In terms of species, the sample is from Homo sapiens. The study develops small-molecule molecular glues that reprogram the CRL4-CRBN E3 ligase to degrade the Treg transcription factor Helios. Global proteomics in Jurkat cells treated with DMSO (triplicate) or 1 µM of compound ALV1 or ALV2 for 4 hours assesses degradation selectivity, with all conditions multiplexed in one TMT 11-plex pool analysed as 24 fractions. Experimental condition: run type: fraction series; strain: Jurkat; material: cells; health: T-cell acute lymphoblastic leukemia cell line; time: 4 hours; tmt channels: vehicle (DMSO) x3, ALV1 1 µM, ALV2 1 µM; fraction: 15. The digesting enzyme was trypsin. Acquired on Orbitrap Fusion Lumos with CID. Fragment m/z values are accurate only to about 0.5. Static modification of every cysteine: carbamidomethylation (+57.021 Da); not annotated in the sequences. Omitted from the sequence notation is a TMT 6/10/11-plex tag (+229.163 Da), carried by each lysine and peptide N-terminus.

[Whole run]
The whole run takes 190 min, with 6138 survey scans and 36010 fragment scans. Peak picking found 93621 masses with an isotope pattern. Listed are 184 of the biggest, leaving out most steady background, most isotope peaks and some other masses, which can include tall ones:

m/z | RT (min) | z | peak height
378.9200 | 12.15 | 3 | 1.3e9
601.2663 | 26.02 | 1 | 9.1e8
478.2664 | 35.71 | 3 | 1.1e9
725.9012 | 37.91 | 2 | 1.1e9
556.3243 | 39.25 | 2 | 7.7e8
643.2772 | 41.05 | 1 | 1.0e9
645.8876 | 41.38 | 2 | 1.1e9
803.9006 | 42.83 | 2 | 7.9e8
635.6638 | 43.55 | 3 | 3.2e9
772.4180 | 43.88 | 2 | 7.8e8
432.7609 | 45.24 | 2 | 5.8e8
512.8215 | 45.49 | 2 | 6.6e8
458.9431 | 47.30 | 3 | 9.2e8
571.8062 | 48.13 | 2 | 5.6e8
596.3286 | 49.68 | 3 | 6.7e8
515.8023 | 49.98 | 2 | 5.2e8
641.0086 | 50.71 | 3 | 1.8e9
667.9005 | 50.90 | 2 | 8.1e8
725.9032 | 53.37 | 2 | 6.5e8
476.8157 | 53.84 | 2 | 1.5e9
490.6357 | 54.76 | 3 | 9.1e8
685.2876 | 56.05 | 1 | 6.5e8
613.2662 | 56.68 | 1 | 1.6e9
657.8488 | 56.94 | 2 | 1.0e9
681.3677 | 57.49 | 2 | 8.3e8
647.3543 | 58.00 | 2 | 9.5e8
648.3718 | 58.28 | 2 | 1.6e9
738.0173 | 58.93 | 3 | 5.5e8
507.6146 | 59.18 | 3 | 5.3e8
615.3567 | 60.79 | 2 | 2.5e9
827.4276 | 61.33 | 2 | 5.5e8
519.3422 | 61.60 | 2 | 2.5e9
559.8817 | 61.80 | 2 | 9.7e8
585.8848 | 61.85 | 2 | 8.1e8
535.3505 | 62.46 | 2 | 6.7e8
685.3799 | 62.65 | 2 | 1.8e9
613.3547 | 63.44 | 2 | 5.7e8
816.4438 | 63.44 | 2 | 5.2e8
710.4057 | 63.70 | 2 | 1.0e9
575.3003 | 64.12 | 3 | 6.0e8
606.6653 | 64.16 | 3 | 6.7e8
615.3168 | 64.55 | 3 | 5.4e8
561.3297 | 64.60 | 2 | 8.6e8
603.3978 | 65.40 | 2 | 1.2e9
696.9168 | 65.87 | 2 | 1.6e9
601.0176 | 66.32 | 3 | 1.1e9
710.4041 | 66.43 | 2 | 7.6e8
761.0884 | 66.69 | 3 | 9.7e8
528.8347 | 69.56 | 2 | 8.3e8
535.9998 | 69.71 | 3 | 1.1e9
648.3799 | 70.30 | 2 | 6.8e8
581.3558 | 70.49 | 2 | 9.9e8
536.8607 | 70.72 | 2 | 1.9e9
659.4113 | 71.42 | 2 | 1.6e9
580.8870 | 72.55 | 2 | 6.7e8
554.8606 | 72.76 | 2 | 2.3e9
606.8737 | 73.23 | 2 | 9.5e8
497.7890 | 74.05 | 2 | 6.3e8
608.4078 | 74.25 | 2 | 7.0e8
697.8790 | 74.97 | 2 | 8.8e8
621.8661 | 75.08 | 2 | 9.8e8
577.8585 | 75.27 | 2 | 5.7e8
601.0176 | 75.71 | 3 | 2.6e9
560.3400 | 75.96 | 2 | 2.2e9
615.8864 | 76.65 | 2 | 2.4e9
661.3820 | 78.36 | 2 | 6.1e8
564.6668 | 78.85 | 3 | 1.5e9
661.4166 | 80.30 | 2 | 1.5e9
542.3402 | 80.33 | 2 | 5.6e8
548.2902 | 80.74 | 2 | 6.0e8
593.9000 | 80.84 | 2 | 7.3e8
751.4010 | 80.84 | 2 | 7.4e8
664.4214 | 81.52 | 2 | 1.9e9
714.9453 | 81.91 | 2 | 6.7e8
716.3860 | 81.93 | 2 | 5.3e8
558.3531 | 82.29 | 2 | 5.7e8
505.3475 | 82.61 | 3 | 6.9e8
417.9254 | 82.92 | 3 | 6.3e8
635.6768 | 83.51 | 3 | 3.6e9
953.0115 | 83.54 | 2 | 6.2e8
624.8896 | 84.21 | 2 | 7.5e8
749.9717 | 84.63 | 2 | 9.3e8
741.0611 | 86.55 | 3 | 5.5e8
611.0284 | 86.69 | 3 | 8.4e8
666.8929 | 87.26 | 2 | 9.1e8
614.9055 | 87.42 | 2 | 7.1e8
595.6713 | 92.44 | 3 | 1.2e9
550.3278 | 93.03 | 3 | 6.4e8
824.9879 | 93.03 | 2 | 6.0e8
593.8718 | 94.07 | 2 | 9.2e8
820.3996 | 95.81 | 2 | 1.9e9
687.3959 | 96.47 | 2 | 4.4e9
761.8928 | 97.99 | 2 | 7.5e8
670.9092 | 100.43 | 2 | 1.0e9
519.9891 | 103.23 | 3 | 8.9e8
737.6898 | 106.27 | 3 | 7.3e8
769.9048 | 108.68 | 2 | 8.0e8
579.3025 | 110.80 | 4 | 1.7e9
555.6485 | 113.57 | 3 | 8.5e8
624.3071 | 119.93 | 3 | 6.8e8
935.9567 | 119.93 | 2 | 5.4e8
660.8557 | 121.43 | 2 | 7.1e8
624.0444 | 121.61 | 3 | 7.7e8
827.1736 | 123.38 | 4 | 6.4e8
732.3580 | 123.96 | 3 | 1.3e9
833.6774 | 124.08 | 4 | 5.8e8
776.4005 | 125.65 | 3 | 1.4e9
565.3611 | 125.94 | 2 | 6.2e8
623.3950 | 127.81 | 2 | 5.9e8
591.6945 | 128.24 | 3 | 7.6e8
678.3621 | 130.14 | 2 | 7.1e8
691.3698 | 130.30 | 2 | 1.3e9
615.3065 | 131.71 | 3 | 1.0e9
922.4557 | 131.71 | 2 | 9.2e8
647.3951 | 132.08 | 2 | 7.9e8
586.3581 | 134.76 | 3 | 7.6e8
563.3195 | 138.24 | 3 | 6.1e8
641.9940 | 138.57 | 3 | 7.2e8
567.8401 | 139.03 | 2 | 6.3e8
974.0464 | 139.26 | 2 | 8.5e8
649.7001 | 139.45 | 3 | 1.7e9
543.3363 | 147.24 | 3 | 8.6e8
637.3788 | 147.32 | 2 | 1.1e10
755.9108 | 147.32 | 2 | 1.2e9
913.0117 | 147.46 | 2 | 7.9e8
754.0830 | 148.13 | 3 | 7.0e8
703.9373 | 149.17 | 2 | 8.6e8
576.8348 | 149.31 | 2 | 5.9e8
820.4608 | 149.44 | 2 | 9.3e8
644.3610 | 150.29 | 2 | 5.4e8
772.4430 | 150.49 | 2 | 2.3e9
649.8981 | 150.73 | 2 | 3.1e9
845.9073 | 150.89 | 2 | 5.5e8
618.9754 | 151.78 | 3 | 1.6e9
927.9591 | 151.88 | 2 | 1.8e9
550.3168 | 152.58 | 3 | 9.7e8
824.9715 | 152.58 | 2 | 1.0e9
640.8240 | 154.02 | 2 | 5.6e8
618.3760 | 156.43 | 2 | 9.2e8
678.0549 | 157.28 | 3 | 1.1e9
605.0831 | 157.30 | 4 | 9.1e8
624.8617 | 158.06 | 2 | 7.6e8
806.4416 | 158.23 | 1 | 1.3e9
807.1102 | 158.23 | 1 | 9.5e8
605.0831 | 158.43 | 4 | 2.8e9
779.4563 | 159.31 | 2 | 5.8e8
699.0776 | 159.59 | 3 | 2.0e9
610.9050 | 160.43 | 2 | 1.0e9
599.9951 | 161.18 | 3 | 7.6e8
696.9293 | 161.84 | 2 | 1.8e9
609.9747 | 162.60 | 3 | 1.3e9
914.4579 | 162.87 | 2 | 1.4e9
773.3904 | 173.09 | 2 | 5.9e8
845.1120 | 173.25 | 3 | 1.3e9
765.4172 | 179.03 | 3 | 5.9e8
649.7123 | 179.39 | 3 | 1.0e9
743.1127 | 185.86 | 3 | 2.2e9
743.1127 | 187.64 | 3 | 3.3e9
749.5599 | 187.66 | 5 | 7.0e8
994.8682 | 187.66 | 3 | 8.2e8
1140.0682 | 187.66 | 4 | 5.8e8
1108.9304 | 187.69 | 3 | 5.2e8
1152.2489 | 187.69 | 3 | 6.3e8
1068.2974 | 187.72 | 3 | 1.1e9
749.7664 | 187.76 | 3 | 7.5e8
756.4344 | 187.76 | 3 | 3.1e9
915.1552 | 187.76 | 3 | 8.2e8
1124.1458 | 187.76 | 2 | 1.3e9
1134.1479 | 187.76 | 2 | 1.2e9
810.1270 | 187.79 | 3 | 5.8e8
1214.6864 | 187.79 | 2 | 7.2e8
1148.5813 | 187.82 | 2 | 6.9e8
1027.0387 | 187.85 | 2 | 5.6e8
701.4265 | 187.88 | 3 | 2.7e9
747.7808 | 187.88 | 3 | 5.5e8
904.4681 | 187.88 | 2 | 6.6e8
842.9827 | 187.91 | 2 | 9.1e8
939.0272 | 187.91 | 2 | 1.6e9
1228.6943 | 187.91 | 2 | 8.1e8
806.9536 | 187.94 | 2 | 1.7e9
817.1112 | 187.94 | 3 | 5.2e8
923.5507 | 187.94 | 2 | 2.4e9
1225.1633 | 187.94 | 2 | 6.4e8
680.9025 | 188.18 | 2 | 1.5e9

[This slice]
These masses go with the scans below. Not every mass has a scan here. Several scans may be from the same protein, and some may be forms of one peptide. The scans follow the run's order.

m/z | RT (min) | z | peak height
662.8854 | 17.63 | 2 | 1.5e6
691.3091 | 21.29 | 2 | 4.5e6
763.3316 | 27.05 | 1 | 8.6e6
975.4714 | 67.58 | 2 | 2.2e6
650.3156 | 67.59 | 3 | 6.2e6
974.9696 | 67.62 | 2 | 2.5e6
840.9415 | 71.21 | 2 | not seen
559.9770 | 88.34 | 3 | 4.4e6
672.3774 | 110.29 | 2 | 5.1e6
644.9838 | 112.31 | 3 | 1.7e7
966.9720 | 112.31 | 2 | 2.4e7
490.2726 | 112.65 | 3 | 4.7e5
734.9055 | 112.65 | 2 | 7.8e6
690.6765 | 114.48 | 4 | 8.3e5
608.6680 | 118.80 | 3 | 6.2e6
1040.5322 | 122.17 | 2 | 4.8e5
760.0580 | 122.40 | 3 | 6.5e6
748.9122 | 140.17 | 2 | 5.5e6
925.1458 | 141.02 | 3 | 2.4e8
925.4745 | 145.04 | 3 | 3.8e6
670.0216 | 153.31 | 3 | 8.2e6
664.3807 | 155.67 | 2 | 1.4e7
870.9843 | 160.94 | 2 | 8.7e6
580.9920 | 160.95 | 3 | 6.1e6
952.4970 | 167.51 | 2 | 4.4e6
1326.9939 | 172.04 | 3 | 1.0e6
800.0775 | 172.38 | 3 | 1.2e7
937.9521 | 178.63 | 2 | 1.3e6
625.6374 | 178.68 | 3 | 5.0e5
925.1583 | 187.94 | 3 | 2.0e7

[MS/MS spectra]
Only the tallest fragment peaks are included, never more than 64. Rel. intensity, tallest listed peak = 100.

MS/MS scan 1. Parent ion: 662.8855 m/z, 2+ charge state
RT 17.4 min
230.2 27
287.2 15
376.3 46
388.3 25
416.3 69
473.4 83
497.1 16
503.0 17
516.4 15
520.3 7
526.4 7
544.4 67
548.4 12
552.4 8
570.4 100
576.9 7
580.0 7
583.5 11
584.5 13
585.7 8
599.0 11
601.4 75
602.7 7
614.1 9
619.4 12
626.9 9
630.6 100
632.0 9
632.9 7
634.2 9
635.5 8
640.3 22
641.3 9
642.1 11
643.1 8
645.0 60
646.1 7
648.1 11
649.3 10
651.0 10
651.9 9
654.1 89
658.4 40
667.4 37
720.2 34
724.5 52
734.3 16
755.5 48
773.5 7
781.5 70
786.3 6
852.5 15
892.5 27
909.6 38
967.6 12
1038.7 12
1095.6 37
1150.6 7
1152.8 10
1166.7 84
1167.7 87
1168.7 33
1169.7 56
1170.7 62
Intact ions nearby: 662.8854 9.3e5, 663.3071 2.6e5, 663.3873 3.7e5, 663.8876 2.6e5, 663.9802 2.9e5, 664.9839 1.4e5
Assignments:
- 376.3: y1
- 473.4: y2
- 570.4: y3
- 667.4: y4
- 724.5: y5
- 781.5: y6
- 909.6: y7
- 1038.7: y8
- 287.2: b1
- 416.3: b2
- 544.4: b3
- 601.4: b4
- 658.4: b5
- 755.5: b6
- 852.5: b7
- 552.4: y3-H2O
- 892.5: y7-NH3
- 526.4: b3-H2O
- 388.3: a2
- 516.4: a3
- 654.1: p-H2O 2+
Interpretation: GEQGGPPPK
Confidence in the match: confident

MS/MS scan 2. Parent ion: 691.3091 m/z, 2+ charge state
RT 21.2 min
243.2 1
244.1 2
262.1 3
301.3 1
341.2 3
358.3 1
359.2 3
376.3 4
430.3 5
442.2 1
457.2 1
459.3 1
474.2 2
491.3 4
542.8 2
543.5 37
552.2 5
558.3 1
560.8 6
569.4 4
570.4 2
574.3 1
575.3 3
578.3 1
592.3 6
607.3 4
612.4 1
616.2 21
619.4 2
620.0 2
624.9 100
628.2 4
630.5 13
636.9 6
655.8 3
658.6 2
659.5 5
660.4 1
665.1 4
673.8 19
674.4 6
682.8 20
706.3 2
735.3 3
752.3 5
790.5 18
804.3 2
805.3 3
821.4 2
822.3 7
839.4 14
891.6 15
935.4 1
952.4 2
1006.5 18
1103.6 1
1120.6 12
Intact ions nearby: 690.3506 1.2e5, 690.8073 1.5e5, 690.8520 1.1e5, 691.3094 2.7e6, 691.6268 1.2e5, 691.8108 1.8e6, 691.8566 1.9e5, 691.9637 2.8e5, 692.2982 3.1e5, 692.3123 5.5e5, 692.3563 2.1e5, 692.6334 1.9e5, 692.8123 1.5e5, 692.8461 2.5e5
Assignments:
- 262.1: y2
- 376.3: y3
- 491.3: y4
- 592.3: y5
- 752.3: y6
- 839.4: y7
- 952.4: y8
- 301.3: b1
- 430.3: b2
- 543.5: b3
- 630.5: b4
- 790.5: b5
- 891.6: b6
- 1006.5: b7
- 1120.6: b8
- 244.1: y2-H2O
- 359.2: y3-NH3
- 474.2: y4-NH3
- 574.3: y5-H2O
- 575.3: y5-NH3
- 735.3: y6-NH3
- 821.4: y7-H2O
- 822.3: y7-NH3
- 612.4: b4-H2O
Interpretation: AEISCTDNQD
Confidence in the match: confident

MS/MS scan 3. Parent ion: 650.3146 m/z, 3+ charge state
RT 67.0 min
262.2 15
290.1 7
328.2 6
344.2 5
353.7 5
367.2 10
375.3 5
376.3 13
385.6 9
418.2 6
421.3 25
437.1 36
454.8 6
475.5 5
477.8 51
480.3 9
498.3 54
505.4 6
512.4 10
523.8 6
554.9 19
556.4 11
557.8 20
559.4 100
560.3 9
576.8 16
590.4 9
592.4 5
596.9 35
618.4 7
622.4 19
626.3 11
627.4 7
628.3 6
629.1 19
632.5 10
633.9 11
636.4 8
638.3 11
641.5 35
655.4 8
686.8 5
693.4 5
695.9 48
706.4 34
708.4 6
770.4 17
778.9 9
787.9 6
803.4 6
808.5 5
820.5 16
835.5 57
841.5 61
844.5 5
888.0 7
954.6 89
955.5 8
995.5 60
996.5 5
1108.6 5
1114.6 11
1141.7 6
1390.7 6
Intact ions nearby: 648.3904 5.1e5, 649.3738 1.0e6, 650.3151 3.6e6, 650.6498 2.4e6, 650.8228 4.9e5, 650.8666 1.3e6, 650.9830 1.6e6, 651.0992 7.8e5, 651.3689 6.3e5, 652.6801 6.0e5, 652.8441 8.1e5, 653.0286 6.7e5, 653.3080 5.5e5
Assignments:
- 262.2: y2
- 375.3: y3
- 559.4: y5
- 706.4: y6
- 353.7: y6 2+
- 835.5: y7
- 418.2: y7 2+
- 995.5: y8
- 498.3: y8 2+
- 1108.6: y9
- 554.9: y9 2+
- 590.4: y10 2+
- 803.4: y14 2+
- 344.2: b1
- 556.4: b3
- 655.4: b4
- 770.4: b5
- 841.5: b6
- 421.3: b6 2+
- 954.6: b7
- 477.8: b7 2+
- 1114.6: b8
- 557.8: b8 2+
- 622.4: b9 2+
- 1390.7: b10
- 695.9: b10 2+
- 787.9: b12 2+
- 844.5: b13 2+
- 888.0: b14 2+
- 638.3: b4-NH3
- 686.8: b10-H2O 2+
- 778.9: b12-H2O 2+
- 560.3: y5 isotope
- 955.5: b7 isotope
- 996.5: y8 isotope
Interpretation: NPDVDAICEM[Oxidation]PSLSR
Confidence in the match: confident

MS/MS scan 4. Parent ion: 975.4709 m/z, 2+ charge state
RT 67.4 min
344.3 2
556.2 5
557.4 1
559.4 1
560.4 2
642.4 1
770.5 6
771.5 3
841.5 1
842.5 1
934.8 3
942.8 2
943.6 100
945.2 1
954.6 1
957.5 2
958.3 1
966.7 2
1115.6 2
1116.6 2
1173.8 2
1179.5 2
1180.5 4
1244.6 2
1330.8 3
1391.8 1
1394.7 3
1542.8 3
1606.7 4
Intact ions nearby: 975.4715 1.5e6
Assignments:
- 559.4: y5
- 1179.5: y10
- 344.3: b1
- 556.2: b3
- 770.5: b5
- 954.6: b7
- 557.4: b3 isotope
- 771.5: b5 isotope
Interpretation: NPDVDAICEM[Oxidation]PSLSR via the M+1 peak
Confidence in the match: fairly confident

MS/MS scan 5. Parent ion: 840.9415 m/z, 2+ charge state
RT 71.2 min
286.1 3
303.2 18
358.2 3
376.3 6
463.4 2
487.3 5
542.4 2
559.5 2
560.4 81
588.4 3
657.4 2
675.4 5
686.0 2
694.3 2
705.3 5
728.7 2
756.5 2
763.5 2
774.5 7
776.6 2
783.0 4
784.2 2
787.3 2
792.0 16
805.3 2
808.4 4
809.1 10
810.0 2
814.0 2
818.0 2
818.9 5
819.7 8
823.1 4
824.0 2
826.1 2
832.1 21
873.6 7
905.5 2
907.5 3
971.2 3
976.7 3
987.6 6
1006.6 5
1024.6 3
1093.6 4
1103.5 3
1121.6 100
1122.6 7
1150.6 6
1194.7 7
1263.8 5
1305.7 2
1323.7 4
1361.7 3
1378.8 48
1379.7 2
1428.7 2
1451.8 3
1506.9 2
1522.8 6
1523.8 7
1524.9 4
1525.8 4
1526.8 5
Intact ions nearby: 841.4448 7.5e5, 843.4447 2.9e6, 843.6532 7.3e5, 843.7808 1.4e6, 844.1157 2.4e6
Assignments:
- 303.2: y2
- 808.4: y6
- 907.5: y7
- 1006.6: y8
- 1093.6: y9
- 1194.7: y10
- 1323.7: y11
- 358.2: b1
- 487.3: b2
- 588.4: b3
- 675.4: b4
- 774.5: b5
- 873.6: b6
- 987.6: b7
- 1150.6: b8
- 1263.8: b9
- 1378.8: b10
- 1506.9: b11
- 286.1: y2-NH3
- 1305.7: y11-H2O
- 657.4: b4-H2O
- 756.5: b5-H2O
- 1361.7: b10-NH3
- 560.4: a3
- 832.1: p-H2O 2+
- 1379.7: b10 isotope
Interpretation: QETSVVNYIDQR
Confidence in the match: confident

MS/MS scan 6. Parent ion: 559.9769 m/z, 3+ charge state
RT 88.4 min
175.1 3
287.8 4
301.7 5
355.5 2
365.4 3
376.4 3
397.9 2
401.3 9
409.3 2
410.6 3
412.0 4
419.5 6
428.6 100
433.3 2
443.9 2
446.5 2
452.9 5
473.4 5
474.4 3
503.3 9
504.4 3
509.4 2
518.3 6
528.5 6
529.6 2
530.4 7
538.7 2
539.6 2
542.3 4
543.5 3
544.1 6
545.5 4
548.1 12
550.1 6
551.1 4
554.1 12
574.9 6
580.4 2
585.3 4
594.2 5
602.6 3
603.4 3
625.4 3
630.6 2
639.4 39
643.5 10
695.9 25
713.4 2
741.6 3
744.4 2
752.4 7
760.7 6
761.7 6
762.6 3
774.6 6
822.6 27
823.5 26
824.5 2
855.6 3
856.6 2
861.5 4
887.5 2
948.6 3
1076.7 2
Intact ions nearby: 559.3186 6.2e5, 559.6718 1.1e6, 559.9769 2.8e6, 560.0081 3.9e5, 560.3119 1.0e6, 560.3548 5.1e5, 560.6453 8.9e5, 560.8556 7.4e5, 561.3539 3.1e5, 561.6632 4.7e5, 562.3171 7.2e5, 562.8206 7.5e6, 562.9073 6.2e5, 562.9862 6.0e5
Assignments:
- 175.1: y1
- 401.3: y3
- 530.4: y4
- 643.5: y5
- 774.6: y6
- 861.5: y7
- 948.6: y8
- 1076.7: y9
- 603.4: y10 2+
- 473.4: b2
- 301.7: b3 2+
- 409.3: b5 2+
- 452.9: b6 2+
- 518.3: b7 2+
- 574.9: b8 2+
- 639.4: b9 2+
- 695.9: b10 2+
- 752.4: b11 2+
- 625.4: y5-H2O
- 585.3: b3-NH3
- 554.1: p-H2O 3+
Interpretation: RSEQSSMLELLR
Confidence in the match: confident

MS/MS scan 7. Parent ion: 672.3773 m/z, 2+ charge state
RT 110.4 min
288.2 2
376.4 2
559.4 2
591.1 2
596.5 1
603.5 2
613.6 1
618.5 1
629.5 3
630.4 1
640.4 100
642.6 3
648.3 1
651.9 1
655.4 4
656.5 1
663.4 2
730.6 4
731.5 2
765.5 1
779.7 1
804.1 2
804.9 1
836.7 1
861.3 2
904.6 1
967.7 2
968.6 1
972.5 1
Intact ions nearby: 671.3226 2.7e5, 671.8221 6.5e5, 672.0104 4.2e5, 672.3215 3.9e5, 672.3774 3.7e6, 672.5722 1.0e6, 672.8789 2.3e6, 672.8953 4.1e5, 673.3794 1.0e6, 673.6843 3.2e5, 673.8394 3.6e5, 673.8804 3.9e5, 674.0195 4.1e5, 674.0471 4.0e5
Assignments:
- 376.4: y1
- 618.5: y3
Interpretation: M[Oxidation]MAFLEK
Confidence in the match: leaning
Other contenders: MM[Oxidation]AFLEK (doubtful)

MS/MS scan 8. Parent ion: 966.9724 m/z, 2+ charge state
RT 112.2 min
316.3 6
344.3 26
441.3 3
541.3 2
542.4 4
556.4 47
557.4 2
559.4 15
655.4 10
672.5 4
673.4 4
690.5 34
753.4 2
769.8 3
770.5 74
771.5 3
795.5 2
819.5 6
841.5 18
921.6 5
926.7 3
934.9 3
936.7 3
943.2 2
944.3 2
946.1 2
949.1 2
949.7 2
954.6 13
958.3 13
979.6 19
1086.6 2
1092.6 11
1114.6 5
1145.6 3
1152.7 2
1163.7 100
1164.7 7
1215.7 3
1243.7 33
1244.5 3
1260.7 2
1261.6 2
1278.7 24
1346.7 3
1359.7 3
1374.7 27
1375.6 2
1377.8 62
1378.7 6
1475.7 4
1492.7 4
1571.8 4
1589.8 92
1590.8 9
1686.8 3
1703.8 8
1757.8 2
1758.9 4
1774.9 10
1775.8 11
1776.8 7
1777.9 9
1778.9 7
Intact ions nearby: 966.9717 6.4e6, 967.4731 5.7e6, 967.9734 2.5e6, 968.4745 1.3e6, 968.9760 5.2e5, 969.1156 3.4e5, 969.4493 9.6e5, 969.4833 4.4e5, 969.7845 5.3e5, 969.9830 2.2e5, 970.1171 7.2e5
Against scan 3, this peptide measures about 15.99 Da lighter. Recurring here: scan 3's b1, b3, b4, b5, b6, b7, b8 and y5. Shifted by that mass: that scan's b10 to 1374.7, y6 to 690.5, y7 to 819.5, y8 to 979.6, y9 to 1092.6.
Assignments:
- 559.4: y5
- 690.5: y6
- 819.5: y7
- 979.6: y8
- 1092.6: y9
- 1163.7: y10
- 1278.7: y11
- 1377.8: y12
- 1492.7: y13
- 1589.8: y14
- 344.3: b1
- 441.3: b2
- 556.4: b3
- 655.4: b4
- 770.5: b5
- 841.5: b6
- 954.6: b7
- 1114.6: b8
- 1243.7: b9
- 1374.7: b10
- 1758.9: b14
- 542.4: y5-NH3
- 672.5: y6-H2O
- 1145.6: y10-H2O
- 1260.7: y11-H2O
- 1359.7: y12-H2O
- 1475.7: y13-NH3
- 1571.8: y14-H2O
- 753.4: b5-NH3
- 936.7: b7-H2O
- 316.3: a1
- 926.7: a7
- 1215.7: a9
- 1346.7: a10
- 958.3: p-H2O 2+
- 557.4: b3 isotope
- 771.5: b5 isotope
- 1164.7: y10 isotope
- 1244.5: b9 isotope
- 1375.6: b10 isotope
- 1378.7: y12 isotope
- 1590.8: y14 isotope
Interpretation: NPDVDAICEMPSLSR
Confidence in the match: confident

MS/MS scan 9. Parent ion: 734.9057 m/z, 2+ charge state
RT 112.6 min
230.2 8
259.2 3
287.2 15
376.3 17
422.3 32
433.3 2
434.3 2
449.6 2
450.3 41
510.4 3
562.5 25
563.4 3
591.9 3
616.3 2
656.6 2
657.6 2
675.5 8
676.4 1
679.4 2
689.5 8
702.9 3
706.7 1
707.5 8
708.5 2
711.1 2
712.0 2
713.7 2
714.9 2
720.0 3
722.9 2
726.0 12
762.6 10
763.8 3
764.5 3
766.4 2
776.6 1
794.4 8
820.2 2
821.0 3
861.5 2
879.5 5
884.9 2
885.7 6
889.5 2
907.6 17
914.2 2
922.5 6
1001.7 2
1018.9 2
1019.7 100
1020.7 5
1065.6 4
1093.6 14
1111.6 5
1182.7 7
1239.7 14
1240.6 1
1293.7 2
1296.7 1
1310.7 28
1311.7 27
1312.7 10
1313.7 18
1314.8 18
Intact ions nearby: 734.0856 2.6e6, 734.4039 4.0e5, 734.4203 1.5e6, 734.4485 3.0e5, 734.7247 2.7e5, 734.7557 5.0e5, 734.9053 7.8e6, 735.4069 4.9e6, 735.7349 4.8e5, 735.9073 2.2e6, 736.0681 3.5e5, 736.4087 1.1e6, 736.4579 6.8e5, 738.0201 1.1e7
Assignments:
- 376.3: y1
- 562.5: y2
- 675.5: y3
- 762.6: y4
- 922.5: y5
- 1019.7: y6
- 510.4: y6 2+
- 1182.7: y7
- 591.9: y7 2+
- 287.2: b1
- 450.3: b2
- 707.5: b4
- 794.4: b5
- 907.6: b6
- 1093.6: b7
- 657.6: y3-H2O
- 1001.7: y6-H2O
- 433.3: b2-NH3
- 689.5: b4-H2O
- 889.5: b6-H2O
- 259.2: a1
- 422.3: a2
- 679.4: a4
- 766.4: a5
- 879.5: a6
- 1065.6: a7
- 726.0: p-H2O 2+
- 563.4: y2 isotope
- 676.4: y3 isotope
- 708.5: b4 isotope
- 763.8: y4 isotope
- 1020.7: y6 isotope
Interpretation: GYPCSLWK
Confidence in the match: confident

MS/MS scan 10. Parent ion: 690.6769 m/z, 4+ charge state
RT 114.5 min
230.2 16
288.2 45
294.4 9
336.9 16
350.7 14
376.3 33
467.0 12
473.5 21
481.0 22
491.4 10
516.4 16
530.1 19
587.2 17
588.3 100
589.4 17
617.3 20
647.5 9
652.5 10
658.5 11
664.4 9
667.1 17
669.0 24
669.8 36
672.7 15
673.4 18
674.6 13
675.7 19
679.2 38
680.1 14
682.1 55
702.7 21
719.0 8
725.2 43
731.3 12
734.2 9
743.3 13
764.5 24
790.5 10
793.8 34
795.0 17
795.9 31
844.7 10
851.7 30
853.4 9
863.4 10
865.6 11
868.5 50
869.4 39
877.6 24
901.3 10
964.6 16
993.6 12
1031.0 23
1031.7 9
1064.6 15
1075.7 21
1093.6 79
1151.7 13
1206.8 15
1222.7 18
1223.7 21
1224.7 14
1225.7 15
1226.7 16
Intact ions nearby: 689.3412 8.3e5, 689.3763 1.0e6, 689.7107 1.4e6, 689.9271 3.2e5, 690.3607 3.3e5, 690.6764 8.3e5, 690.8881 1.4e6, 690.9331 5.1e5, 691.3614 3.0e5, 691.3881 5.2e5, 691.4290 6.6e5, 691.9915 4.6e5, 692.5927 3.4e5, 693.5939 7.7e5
Assignments:
- 376.3: y1
- 491.4: y2
- 588.3: y3
- 679.2: y8 2+
- 743.3: y9 2+
- 793.8: y10 2+
- 1031.0: y14 2+
- 294.4: b1 2+
- 350.7: b2 2+
- 481.0: b4 2+
- 702.7: b8 2+
- 731.3: b9 2+
- 851.7: b11 2+
- 795.9: b15 3+
- 725.2: y15 3+ or b13 3+
- 589.4: y3 isotope
Interpretation: KIPYVDTQGQLIKPDK
Confidence in the match: confident

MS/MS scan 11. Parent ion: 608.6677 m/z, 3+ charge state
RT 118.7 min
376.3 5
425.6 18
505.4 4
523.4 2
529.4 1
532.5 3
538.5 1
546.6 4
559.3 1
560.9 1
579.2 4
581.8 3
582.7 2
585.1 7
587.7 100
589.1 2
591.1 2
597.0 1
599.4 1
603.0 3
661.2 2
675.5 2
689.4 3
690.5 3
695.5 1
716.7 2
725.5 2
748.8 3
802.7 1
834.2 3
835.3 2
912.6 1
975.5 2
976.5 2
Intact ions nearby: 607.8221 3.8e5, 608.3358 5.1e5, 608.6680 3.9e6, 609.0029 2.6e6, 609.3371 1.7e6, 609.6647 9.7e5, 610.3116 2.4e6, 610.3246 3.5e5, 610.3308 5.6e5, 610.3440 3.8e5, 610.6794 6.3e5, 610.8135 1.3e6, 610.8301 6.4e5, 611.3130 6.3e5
Assignments:
- 587.7: b1
- 425.6: b3 2+
- 546.6: b5 2+
- 581.8: b6 2+
Interpretation: KFDIEAWM[Oxidation]PGR
Confidence in the match: tentative
Other contenders: TEEACRTRSQK (doubtful)

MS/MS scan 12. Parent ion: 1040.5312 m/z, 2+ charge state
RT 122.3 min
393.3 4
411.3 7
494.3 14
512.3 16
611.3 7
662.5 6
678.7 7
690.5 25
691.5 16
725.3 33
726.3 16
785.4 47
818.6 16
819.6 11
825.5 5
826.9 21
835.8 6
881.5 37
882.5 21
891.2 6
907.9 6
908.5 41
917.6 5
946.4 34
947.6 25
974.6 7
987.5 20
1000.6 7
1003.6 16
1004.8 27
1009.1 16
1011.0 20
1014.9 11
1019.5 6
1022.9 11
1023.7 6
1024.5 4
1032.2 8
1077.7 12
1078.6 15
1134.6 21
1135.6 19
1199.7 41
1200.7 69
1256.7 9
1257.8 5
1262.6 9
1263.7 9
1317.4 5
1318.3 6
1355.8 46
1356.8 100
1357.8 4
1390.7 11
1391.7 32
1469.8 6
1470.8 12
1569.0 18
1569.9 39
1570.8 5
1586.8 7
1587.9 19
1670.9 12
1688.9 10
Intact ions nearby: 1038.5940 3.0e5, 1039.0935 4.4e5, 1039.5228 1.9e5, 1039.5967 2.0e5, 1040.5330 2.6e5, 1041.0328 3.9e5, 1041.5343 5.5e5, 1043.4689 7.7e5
Assignments:
- 411.3: y4
- 512.3: y5
- 611.3: y6
- 725.3: y7
- 881.5: y9
- 1077.7: y11
- 1134.6: y12
- 1262.6: y13
- 1390.7: y14
- 1586.8: y16
- 393.3: b1
- 494.3: b2
- 690.5: b4
- 818.6: b5
- 946.4: b6
- 1003.6: b7
- 1199.7: b9
- 1256.7: b10
- 1355.8: b11
- 1469.8: b12
- 1569.0: b13
- 1670.9: y17-NH3
- 662.5: a4
- 726.3: y7 isotope
- 819.6: b5 isotope
- 882.5: y9 isotope
- 1135.6: y12 isotope
- 1257.8: b10 isotope
Interpretation: YTPVQQGPVGVNVTYGGD
Confidence in the match: confident

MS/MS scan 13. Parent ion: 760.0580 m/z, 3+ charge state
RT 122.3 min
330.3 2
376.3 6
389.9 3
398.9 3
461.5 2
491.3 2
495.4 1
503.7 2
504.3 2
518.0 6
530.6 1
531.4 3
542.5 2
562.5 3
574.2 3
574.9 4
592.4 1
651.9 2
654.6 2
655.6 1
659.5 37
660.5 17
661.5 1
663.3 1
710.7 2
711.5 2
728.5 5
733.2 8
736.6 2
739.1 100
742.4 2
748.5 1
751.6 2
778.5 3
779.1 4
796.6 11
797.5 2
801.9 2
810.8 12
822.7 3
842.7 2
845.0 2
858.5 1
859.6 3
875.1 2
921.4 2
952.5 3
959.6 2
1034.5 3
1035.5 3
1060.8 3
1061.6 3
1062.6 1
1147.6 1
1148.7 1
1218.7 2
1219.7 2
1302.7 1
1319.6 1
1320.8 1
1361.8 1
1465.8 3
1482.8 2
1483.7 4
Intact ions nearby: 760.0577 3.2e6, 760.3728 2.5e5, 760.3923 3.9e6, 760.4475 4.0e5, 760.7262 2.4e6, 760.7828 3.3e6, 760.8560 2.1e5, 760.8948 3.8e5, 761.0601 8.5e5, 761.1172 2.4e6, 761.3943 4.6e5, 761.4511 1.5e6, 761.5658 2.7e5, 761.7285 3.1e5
Assignments:
- 376.3: y1
- 562.5: y3
- 659.5: y4
- 796.6: y5
- 398.9: y5 2+
- 1060.8: y7
- 736.6: y11 2+
- 531.4: b2
- 921.4: b5
- 1034.5: b6
- 1218.7: b8
- 1482.8: b10
- 810.8: b11 2+
- 778.5: y5-H2O
- 1465.8: b10-NH3
- 797.5: y5 isotope
- 1035.5: b6 isotope
Interpretation: WDEM[Oxidation]NILATYHPADK
Confidence in the match: confident

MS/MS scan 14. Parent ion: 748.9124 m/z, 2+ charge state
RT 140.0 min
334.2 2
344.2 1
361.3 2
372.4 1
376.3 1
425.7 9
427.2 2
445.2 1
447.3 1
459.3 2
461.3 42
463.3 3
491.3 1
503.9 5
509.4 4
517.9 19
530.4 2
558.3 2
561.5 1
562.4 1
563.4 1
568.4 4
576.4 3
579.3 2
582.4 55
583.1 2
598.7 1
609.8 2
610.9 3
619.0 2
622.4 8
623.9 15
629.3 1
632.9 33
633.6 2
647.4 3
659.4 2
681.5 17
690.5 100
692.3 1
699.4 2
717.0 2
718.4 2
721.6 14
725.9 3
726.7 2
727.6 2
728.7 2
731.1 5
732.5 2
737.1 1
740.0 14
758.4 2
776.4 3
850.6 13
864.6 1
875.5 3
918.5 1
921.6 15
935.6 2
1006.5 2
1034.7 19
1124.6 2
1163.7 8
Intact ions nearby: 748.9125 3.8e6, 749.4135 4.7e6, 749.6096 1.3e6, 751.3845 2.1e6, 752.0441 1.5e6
Assignments:
- 463.3: y4
- 576.4: y5
- 647.4: y6
- 776.4: y7
- 875.5: y8
- 509.4: b3
- 622.4: b4
- 721.6: b5
- 850.6: b6
- 425.7: b6 2+
- 921.6: b7
- 461.3: b7 2+
- 1034.7: b8
- 517.9: b8 2+
- 1163.7: b9
- 582.4: b9 2+
- 632.9: b10 2+
- 690.5: b11 2+
- 623.9: b10-H2O 2+
- 681.5: b11-H2O 2+
- 740.0: p-H2O 2+
Interpretation: AAHIVEALETDV
Confidence in the match: confident

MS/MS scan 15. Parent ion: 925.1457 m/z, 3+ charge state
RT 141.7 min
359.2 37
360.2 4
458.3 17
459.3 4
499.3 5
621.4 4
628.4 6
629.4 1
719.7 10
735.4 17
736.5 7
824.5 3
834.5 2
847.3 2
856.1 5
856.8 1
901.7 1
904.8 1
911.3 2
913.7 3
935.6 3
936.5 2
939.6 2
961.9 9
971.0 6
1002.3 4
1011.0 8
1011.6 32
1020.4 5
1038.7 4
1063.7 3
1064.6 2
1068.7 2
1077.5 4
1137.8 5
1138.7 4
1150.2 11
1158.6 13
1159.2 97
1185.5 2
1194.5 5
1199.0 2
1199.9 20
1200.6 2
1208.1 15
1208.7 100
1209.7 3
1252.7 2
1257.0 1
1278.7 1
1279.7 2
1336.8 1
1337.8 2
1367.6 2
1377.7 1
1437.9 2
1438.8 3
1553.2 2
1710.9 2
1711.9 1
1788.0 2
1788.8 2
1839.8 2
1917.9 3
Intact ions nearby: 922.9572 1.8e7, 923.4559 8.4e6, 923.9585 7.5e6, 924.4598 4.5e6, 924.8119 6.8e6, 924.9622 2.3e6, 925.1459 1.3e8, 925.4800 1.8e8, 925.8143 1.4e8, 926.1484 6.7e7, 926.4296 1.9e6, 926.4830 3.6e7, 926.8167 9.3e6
Assignments:
- 359.2: y3
- 458.3: y4
- 621.4: y5
- 735.4: y6
- 834.5: y7
- 935.6: y8
- 1063.7: y9
- 499.3: b3
- 628.4: b4
- 824.5: b6
- 1038.7: b8
- 1137.8: b9
- 1252.7: b10
- 1437.9: b12
- 719.7: b12 2+
- 1710.9: b15
- 856.1: b15 2+
- 1158.6: b20 2+
- 1208.1: b21 2+
- 1011.0: b18-H2O 2+
- 961.9: b17-H2O 2+ or b17-NH3 2+
- 360.2: y3 isotope
- 459.3: y4 isotope
- 629.4: b4 isotope
- 736.5: y6 isotope
- 936.5: y8 isotope
- 1064.6: y9 isotope
- 1138.7: b9 isotope
- 1711.9: b15 isotope
Interpretation: GLVEPVDVVDNADGTQTVNYVPSR
Confidence in the match: confident

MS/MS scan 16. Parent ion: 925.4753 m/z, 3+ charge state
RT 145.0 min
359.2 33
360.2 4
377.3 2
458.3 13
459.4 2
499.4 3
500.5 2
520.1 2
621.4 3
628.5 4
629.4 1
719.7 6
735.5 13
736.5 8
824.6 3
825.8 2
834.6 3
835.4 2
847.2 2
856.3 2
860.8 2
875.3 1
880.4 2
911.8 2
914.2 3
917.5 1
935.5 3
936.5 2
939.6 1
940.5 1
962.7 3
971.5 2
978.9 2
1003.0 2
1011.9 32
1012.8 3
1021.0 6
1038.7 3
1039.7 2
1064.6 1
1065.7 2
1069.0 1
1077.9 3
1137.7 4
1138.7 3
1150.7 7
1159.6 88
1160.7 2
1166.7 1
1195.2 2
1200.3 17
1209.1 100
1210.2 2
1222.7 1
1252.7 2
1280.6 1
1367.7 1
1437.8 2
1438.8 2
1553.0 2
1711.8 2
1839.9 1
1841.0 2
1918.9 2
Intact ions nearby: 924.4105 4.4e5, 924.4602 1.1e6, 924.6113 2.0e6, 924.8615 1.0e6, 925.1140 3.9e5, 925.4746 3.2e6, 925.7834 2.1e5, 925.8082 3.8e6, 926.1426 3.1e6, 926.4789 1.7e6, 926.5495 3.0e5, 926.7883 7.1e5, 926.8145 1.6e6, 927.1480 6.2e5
Against scan 15, the neutral mass is about 0.99 Da heavier. The peaks in common include scan 15's b9, b10, y3, y4, y5, y6, y7 and y8.
Assignments:
- 359.2: y3
- 458.3: y4
- 621.4: y5
- 735.5: y6
- 834.6: y7
- 935.5: y8
- 499.4: b3
- 628.5: b4
- 824.6: b6
- 939.6: b7
- 1038.7: b8
- 1137.7: b9
- 1252.7: b10
- 1438.8: b12
- 1077.9: b19 2+
- 1011.9: b18-H2O 2+
- 360.2: y3 isotope
- 459.4: y4 isotope
- 629.4: b4 isotope
- 736.5: y6 isotope
- 835.4: y7 isotope
- 936.5: y8 isotope
- 1039.7: b8 isotope
Interpretation: GLVEPVDVVDN[Deamidated]ADGTQTVNYVPSR
Confidence in the match: tentative
Other contenders: GLVEPVDVVDNADGTQ[Deamidated]TVNYVPSR (doubtful)

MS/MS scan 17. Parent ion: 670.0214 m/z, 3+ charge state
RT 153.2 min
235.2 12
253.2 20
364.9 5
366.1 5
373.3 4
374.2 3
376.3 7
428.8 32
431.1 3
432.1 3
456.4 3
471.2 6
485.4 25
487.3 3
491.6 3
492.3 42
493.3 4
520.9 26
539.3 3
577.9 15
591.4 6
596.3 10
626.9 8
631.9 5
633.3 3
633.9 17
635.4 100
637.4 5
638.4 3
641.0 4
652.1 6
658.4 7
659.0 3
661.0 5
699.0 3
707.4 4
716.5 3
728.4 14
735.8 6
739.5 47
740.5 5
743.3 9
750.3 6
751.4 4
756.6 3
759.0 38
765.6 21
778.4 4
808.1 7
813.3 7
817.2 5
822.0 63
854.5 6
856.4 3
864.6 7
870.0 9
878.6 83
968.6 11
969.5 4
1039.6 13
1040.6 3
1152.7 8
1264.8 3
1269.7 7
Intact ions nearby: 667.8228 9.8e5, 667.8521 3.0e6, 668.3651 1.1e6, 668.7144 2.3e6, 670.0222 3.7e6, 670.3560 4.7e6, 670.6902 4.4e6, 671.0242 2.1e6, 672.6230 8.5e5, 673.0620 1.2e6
Assignments:
- 253.2: y2
- 739.5: y6
- 854.5: y7
- 968.6: y8
- 1039.6: y9
- 1152.7: y10
- 641.0: y11 2+
- 759.0: y13 2+
- 492.3: b2
- 591.4: b3
- 728.4: b4
- 364.9: b4 2+
- 856.4: b5
- 428.8: b5 2+
- 577.9: b8 2+
- 1269.7: b9
- 635.4: b9 2+
- 765.6: b11 2+
- 822.0: b12 2+
- 878.6: b13 2+
- 235.2: y2-H2O
- 631.9: y11-H2O 2+
- 493.3: b2 isotope
- 740.5: y6 isotope
Interpretation: FDVHQLANDPYLLPH
Confidence in the match: confident

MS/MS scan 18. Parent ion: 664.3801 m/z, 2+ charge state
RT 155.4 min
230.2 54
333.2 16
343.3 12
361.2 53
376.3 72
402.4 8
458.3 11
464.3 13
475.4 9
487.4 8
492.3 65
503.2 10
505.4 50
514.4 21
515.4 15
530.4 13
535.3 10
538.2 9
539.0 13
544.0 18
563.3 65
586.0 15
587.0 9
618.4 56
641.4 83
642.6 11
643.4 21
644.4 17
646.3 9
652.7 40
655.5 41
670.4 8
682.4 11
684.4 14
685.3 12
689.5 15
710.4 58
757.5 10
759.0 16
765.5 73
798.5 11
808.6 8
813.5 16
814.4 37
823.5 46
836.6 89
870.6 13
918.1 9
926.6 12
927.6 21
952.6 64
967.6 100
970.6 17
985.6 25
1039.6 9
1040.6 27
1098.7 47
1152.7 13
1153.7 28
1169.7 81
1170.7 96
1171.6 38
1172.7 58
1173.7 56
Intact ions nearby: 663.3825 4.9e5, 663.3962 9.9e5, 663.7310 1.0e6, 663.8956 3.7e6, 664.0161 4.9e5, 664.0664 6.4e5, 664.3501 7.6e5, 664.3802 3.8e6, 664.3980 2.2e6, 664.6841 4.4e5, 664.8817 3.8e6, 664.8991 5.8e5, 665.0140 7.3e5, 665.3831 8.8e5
Assignments:
- 376.3: y1
- 505.4: y2
- 618.4: y3
- 765.5: y4
- 836.6: y5
- 967.6: y6
- 361.2: b1
- 492.3: b2
- 563.3: b3
- 710.4: b4
- 823.5: b5
- 952.6: b6
- 487.4: y2-H2O
- 333.2: a1
- 464.3: a2
- 535.3: a3
- 655.5: p-H2O 2+
Interpretation: MMAFLEK
Confidence in the match: confident

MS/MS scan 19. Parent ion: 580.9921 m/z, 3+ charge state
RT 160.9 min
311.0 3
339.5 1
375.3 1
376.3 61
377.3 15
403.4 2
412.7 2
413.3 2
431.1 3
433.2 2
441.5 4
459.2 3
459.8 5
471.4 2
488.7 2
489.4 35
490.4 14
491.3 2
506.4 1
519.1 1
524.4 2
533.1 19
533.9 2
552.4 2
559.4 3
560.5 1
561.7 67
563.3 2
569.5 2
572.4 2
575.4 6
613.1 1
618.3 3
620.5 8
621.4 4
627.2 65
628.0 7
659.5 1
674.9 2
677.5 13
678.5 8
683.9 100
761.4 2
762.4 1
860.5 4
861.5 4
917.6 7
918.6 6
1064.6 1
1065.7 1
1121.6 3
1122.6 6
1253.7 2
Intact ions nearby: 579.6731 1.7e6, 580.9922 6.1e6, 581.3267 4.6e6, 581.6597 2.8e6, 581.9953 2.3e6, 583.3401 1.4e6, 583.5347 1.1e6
Assignments:
- 376.3: y1
- 489.4: y2
- 620.5: y3
- 311.0: y3 2+
- 677.5: y4
- 412.7: y5 2+
- 441.5: y6 2+
- 559.4: b3
- 860.5: b6
- 917.6: b7
- 1064.6: b8
- 533.1: b8 2+
- 1121.6: b9
- 561.7: b9 2+
- 627.2: b10 2+
- 377.3: y1 isotope
- 490.4: y2 isotope
- 560.5: b3 isotope
Interpretation: ESISDVGFGMLK
Confidence in the match: confident

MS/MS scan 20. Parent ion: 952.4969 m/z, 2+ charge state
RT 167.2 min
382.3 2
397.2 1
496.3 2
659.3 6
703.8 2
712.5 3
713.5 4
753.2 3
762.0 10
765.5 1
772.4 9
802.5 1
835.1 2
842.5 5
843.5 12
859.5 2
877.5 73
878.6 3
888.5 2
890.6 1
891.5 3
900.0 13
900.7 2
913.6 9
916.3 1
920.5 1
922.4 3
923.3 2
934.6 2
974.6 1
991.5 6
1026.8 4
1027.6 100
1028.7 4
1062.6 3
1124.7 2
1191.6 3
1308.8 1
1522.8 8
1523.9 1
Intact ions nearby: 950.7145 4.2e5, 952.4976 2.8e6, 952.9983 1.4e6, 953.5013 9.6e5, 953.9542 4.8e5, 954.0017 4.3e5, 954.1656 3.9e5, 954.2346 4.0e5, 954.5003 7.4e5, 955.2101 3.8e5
Assignments:
- 382.3: y3
- 877.5: y8
- 991.5: y9
- 1062.6: y10
- 1191.6: y11
- 713.5: b4
- 842.5: b5
- 913.6: b6
- 1027.6: b7
- 1124.7: b8
- 1308.8: b10
- 1522.8: b12
- 859.5: y8-H2O
- 772.4: y14-H2O 2+
- 878.6: y8 isotope
- 1028.7: b7 isotope
- 1523.9: b12 isotope
Interpretation: LQELEANPPSDVYLS
Confidence in the match: confident

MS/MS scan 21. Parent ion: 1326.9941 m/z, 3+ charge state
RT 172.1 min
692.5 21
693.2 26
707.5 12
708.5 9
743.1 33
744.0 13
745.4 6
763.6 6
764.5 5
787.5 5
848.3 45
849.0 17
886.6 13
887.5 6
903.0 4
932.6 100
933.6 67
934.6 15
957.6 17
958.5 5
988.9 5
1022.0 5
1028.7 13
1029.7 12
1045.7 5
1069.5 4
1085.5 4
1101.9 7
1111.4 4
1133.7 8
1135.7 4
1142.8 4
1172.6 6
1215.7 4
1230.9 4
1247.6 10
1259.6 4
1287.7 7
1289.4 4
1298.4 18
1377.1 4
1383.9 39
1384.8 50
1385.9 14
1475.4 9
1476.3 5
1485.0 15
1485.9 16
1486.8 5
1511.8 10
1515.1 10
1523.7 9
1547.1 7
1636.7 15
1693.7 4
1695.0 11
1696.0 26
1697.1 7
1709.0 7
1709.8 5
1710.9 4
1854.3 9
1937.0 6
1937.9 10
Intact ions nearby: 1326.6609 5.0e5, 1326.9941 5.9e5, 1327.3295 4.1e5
Assignments:
- 707.5: y6
- 932.6: y9
- 1045.7: y10
- 1383.9: y14
- 692.5: y14 2+
- 1485.0: y15
- 743.1: y15 2+
- 1695.0: y17
- 848.3: y17 2+
- 1547.1: y31 2+
- 787.5: b5
- 886.6: b6
- 957.6: b7
- 1085.5: b9
- 1172.6: b10
- 1259.6: b11
- 1937.9: b17
- 1142.8: b20 2+
- 1247.6: b22 2+
- 1298.4: b23 2+
- 1523.7: b28 2+
- 1636.7: b31 2+
- 1854.3: b35 2+
- 1133.7: b20-H2O 2+
- 1289.4: b23-H2O 2+
- 1515.1: b28-H2O 2+
- 1028.7: b8 or y10-NH3
- 887.5: b6 isotope
- 933.6: y9 isotope
- 958.5: b7 isotope
- 1485.9: y15 isotope
Interpretation: GSYSYVAAGSSGN[Deamidated]DYDLM[Oxidation]AQPITPGPSIPGAPQPIPR via the M+1 peak
Confidence in the match: tentative
Other contenders: GSYSYVAAGSSGNDYDLM[Oxidation]AQPITPGPSIPGAPQPIPR via the M+2 peak (doubtful); GSYSYVAAGSSGNDYDLM[Oxidation]AQ[Deamidated]PITPGPSIPGAPQPIPR via the M+1 peak (doubtful)

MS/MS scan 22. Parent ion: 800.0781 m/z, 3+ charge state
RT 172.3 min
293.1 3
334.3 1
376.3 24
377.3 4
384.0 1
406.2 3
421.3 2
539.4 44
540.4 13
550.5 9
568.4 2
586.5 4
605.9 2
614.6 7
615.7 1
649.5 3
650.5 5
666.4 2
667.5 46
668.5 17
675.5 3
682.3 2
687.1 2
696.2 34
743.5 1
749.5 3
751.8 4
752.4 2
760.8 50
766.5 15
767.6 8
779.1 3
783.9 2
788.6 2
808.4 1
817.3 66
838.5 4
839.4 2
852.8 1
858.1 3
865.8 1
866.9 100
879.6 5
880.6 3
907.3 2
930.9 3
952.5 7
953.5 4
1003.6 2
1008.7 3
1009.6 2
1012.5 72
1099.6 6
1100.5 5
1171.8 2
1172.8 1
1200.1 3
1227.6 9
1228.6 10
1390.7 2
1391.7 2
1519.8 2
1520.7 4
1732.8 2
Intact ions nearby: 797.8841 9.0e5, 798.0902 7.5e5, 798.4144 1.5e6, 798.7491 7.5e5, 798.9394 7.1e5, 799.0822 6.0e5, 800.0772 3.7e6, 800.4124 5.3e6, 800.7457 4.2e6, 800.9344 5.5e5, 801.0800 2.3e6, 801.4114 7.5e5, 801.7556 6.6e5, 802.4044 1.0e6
Assignments:
- 376.3: y1
- 539.4: y2
- 667.5: y3
- 766.5: y4
- 879.6: y5
- 1008.7: y6
- 1171.8: y7
- 586.5: y7 2+
- 675.5: b4
- 838.5: b5
- 952.5: b6
- 1099.6: b7
- 550.5: b7 2+
- 1227.6: b8
- 614.6: b8 2+
- 1390.7: b9
- 696.2: b9 2+
- 1519.8: b10
- 760.8: b10 2+
- 817.3: b11 2+
- 649.5: y3-H2O
- 749.5: y4-NH3
- 687.1: b9-H2O 2+
- 377.3: y1 isotope
- 540.4: y2 isotope
- 668.5: y3 isotope
- 767.6: y4 isotope
- 839.4: b5 isotope
- 880.6: y5 isotope
- 953.5: b6 isotope
- 1009.6: y6 isotope
- 1100.5: b7 isotope
- 1172.8: y7 isotope
Interpretation: MANEYNFQYELVQYK
Confidence in the match: confident

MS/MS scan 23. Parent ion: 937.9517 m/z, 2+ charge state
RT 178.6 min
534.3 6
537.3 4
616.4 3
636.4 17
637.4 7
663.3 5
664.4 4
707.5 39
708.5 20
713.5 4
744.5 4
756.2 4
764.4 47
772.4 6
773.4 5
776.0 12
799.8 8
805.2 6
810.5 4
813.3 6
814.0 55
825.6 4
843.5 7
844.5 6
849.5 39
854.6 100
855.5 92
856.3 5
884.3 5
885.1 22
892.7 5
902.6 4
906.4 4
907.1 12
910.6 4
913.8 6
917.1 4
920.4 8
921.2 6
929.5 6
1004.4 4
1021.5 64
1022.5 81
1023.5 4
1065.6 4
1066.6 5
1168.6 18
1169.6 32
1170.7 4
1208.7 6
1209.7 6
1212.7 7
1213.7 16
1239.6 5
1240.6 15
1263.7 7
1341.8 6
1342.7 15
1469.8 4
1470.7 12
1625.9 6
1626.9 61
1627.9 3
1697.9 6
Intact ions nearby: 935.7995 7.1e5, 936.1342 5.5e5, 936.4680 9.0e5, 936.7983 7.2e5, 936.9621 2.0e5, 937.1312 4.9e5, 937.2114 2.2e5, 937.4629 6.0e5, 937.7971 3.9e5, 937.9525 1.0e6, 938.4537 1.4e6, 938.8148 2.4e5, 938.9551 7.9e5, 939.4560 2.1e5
Assignments:
- 534.3: y5
- 663.3: y6
- 810.5: y7
- 1021.5: y9
- 1168.6: y10
- 1239.6: y11
- 537.3: b3
- 636.4: b4
- 707.5: b5
- 854.6: b6
- 1065.6: b8
- 1212.7: b9
- 1341.8: b10
- 1469.8: b11
- 1625.9: b13
- 906.4: y8-H2O
- 1004.4: y9-NH3
- 637.4: b4 isotope
- 708.5: b5 isotope
Interpretation: YGSVAFPNFEQGVAC
Confidence in the match: confident

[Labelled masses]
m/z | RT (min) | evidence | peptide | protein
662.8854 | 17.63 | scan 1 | GEQGGPPPK | EIF2B4
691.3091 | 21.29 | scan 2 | AEISCTDNQD | FLNA
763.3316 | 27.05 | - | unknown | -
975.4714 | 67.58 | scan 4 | NPDVDAICEM[Oxidation]PSLSR via the M+1 peak | ERCC6L
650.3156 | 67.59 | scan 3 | NPDVDAICEM[Oxidation]PSLSR | ERCC6L
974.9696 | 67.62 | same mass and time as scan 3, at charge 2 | NPDVDAICEM[Oxidation]PSLSR | ERCC6L
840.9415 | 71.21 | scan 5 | QETSVVNYIDQR | PACC1
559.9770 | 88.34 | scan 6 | RSEQSSMLELLR | VPS53
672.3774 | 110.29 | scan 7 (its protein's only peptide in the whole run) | M[Oxidation]MAFLEK (site uncertain) | SHQ1 (rests on one peptide)
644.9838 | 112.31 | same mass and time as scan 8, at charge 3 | NPDVDAICEMPSLSR | ERCC6L
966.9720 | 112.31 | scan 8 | NPDVDAICEMPSLSR | ERCC6L
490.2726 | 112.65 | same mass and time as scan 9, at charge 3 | GYPCSLWK | QSOX2
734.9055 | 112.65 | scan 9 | GYPCSLWK | QSOX2
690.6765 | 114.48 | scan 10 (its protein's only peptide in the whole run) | KIPYVDTQGQLIKPDK | UAP1 (rests on one peptide)
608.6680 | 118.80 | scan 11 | KFDIEAWM[Oxidation]PGR (uncertain) | SARS2, if the peptide is right
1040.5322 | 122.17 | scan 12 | YTPVQQGPVGVNVTYGGD | FLNA
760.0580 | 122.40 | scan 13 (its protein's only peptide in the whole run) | WDEM[Oxidation]NILATYHPADK | PPP1R2 (rests on one peptide)
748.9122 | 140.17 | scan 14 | AAHIVEALETDV | PBK
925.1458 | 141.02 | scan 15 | GLVEPVDVVDNADGTQTVNYVPSR | FLNA
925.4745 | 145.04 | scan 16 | GLVEPVDVVDN[Deamidated]ADGTQTVNYVPSR (site uncertain) | FLNA
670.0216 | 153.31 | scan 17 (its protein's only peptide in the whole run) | FDVHQLANDPYLLPH | TLK1 (rests on one peptide)
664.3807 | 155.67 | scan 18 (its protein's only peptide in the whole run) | MMAFLEK | SHQ1 (rests on one peptide)
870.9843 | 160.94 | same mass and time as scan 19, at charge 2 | ESISDVGFGMLK | AGPS
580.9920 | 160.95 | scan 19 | ESISDVGFGMLK | AGPS
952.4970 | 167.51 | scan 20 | LQELEANPPSDVYLS | KDM1A
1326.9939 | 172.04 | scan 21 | GSYSYVAAGSSGN[Deamidated]DYDLM[Oxidation]AQPITPGPSIPGAPQPIPR via the M+1 peak (uncertain) | KDM1A
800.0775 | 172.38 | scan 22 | MANEYNFQYELVQYK | UGGT1
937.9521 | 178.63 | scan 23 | YGSVAFPNFEQGVAC | AGPS
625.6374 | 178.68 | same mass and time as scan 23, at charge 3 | YGSVAFPNFEQGVAC | AGPS
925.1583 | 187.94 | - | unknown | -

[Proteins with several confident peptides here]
- Scans 2, 12, 15 and 16: 3 peptides of Filamin-A (FLNA, P21333). These scans cover residues 937-954, 1492-1515 and 1908-1917 of its 2647 residues.
- Scans 19 and 23: 2 peptides of Alkyldihydroxyacetonephosphate synthase, peroxisomal (AGPS, O00116). These scans cover residues 390-404 and 629-640 of its 658 residues.
- Scans 20 and 21: 2 peptides of Lysine-specific histone demethylase 1A (KDM1A, O60341). These scans cover residues 508-522 and 759-795 of its 852 residues.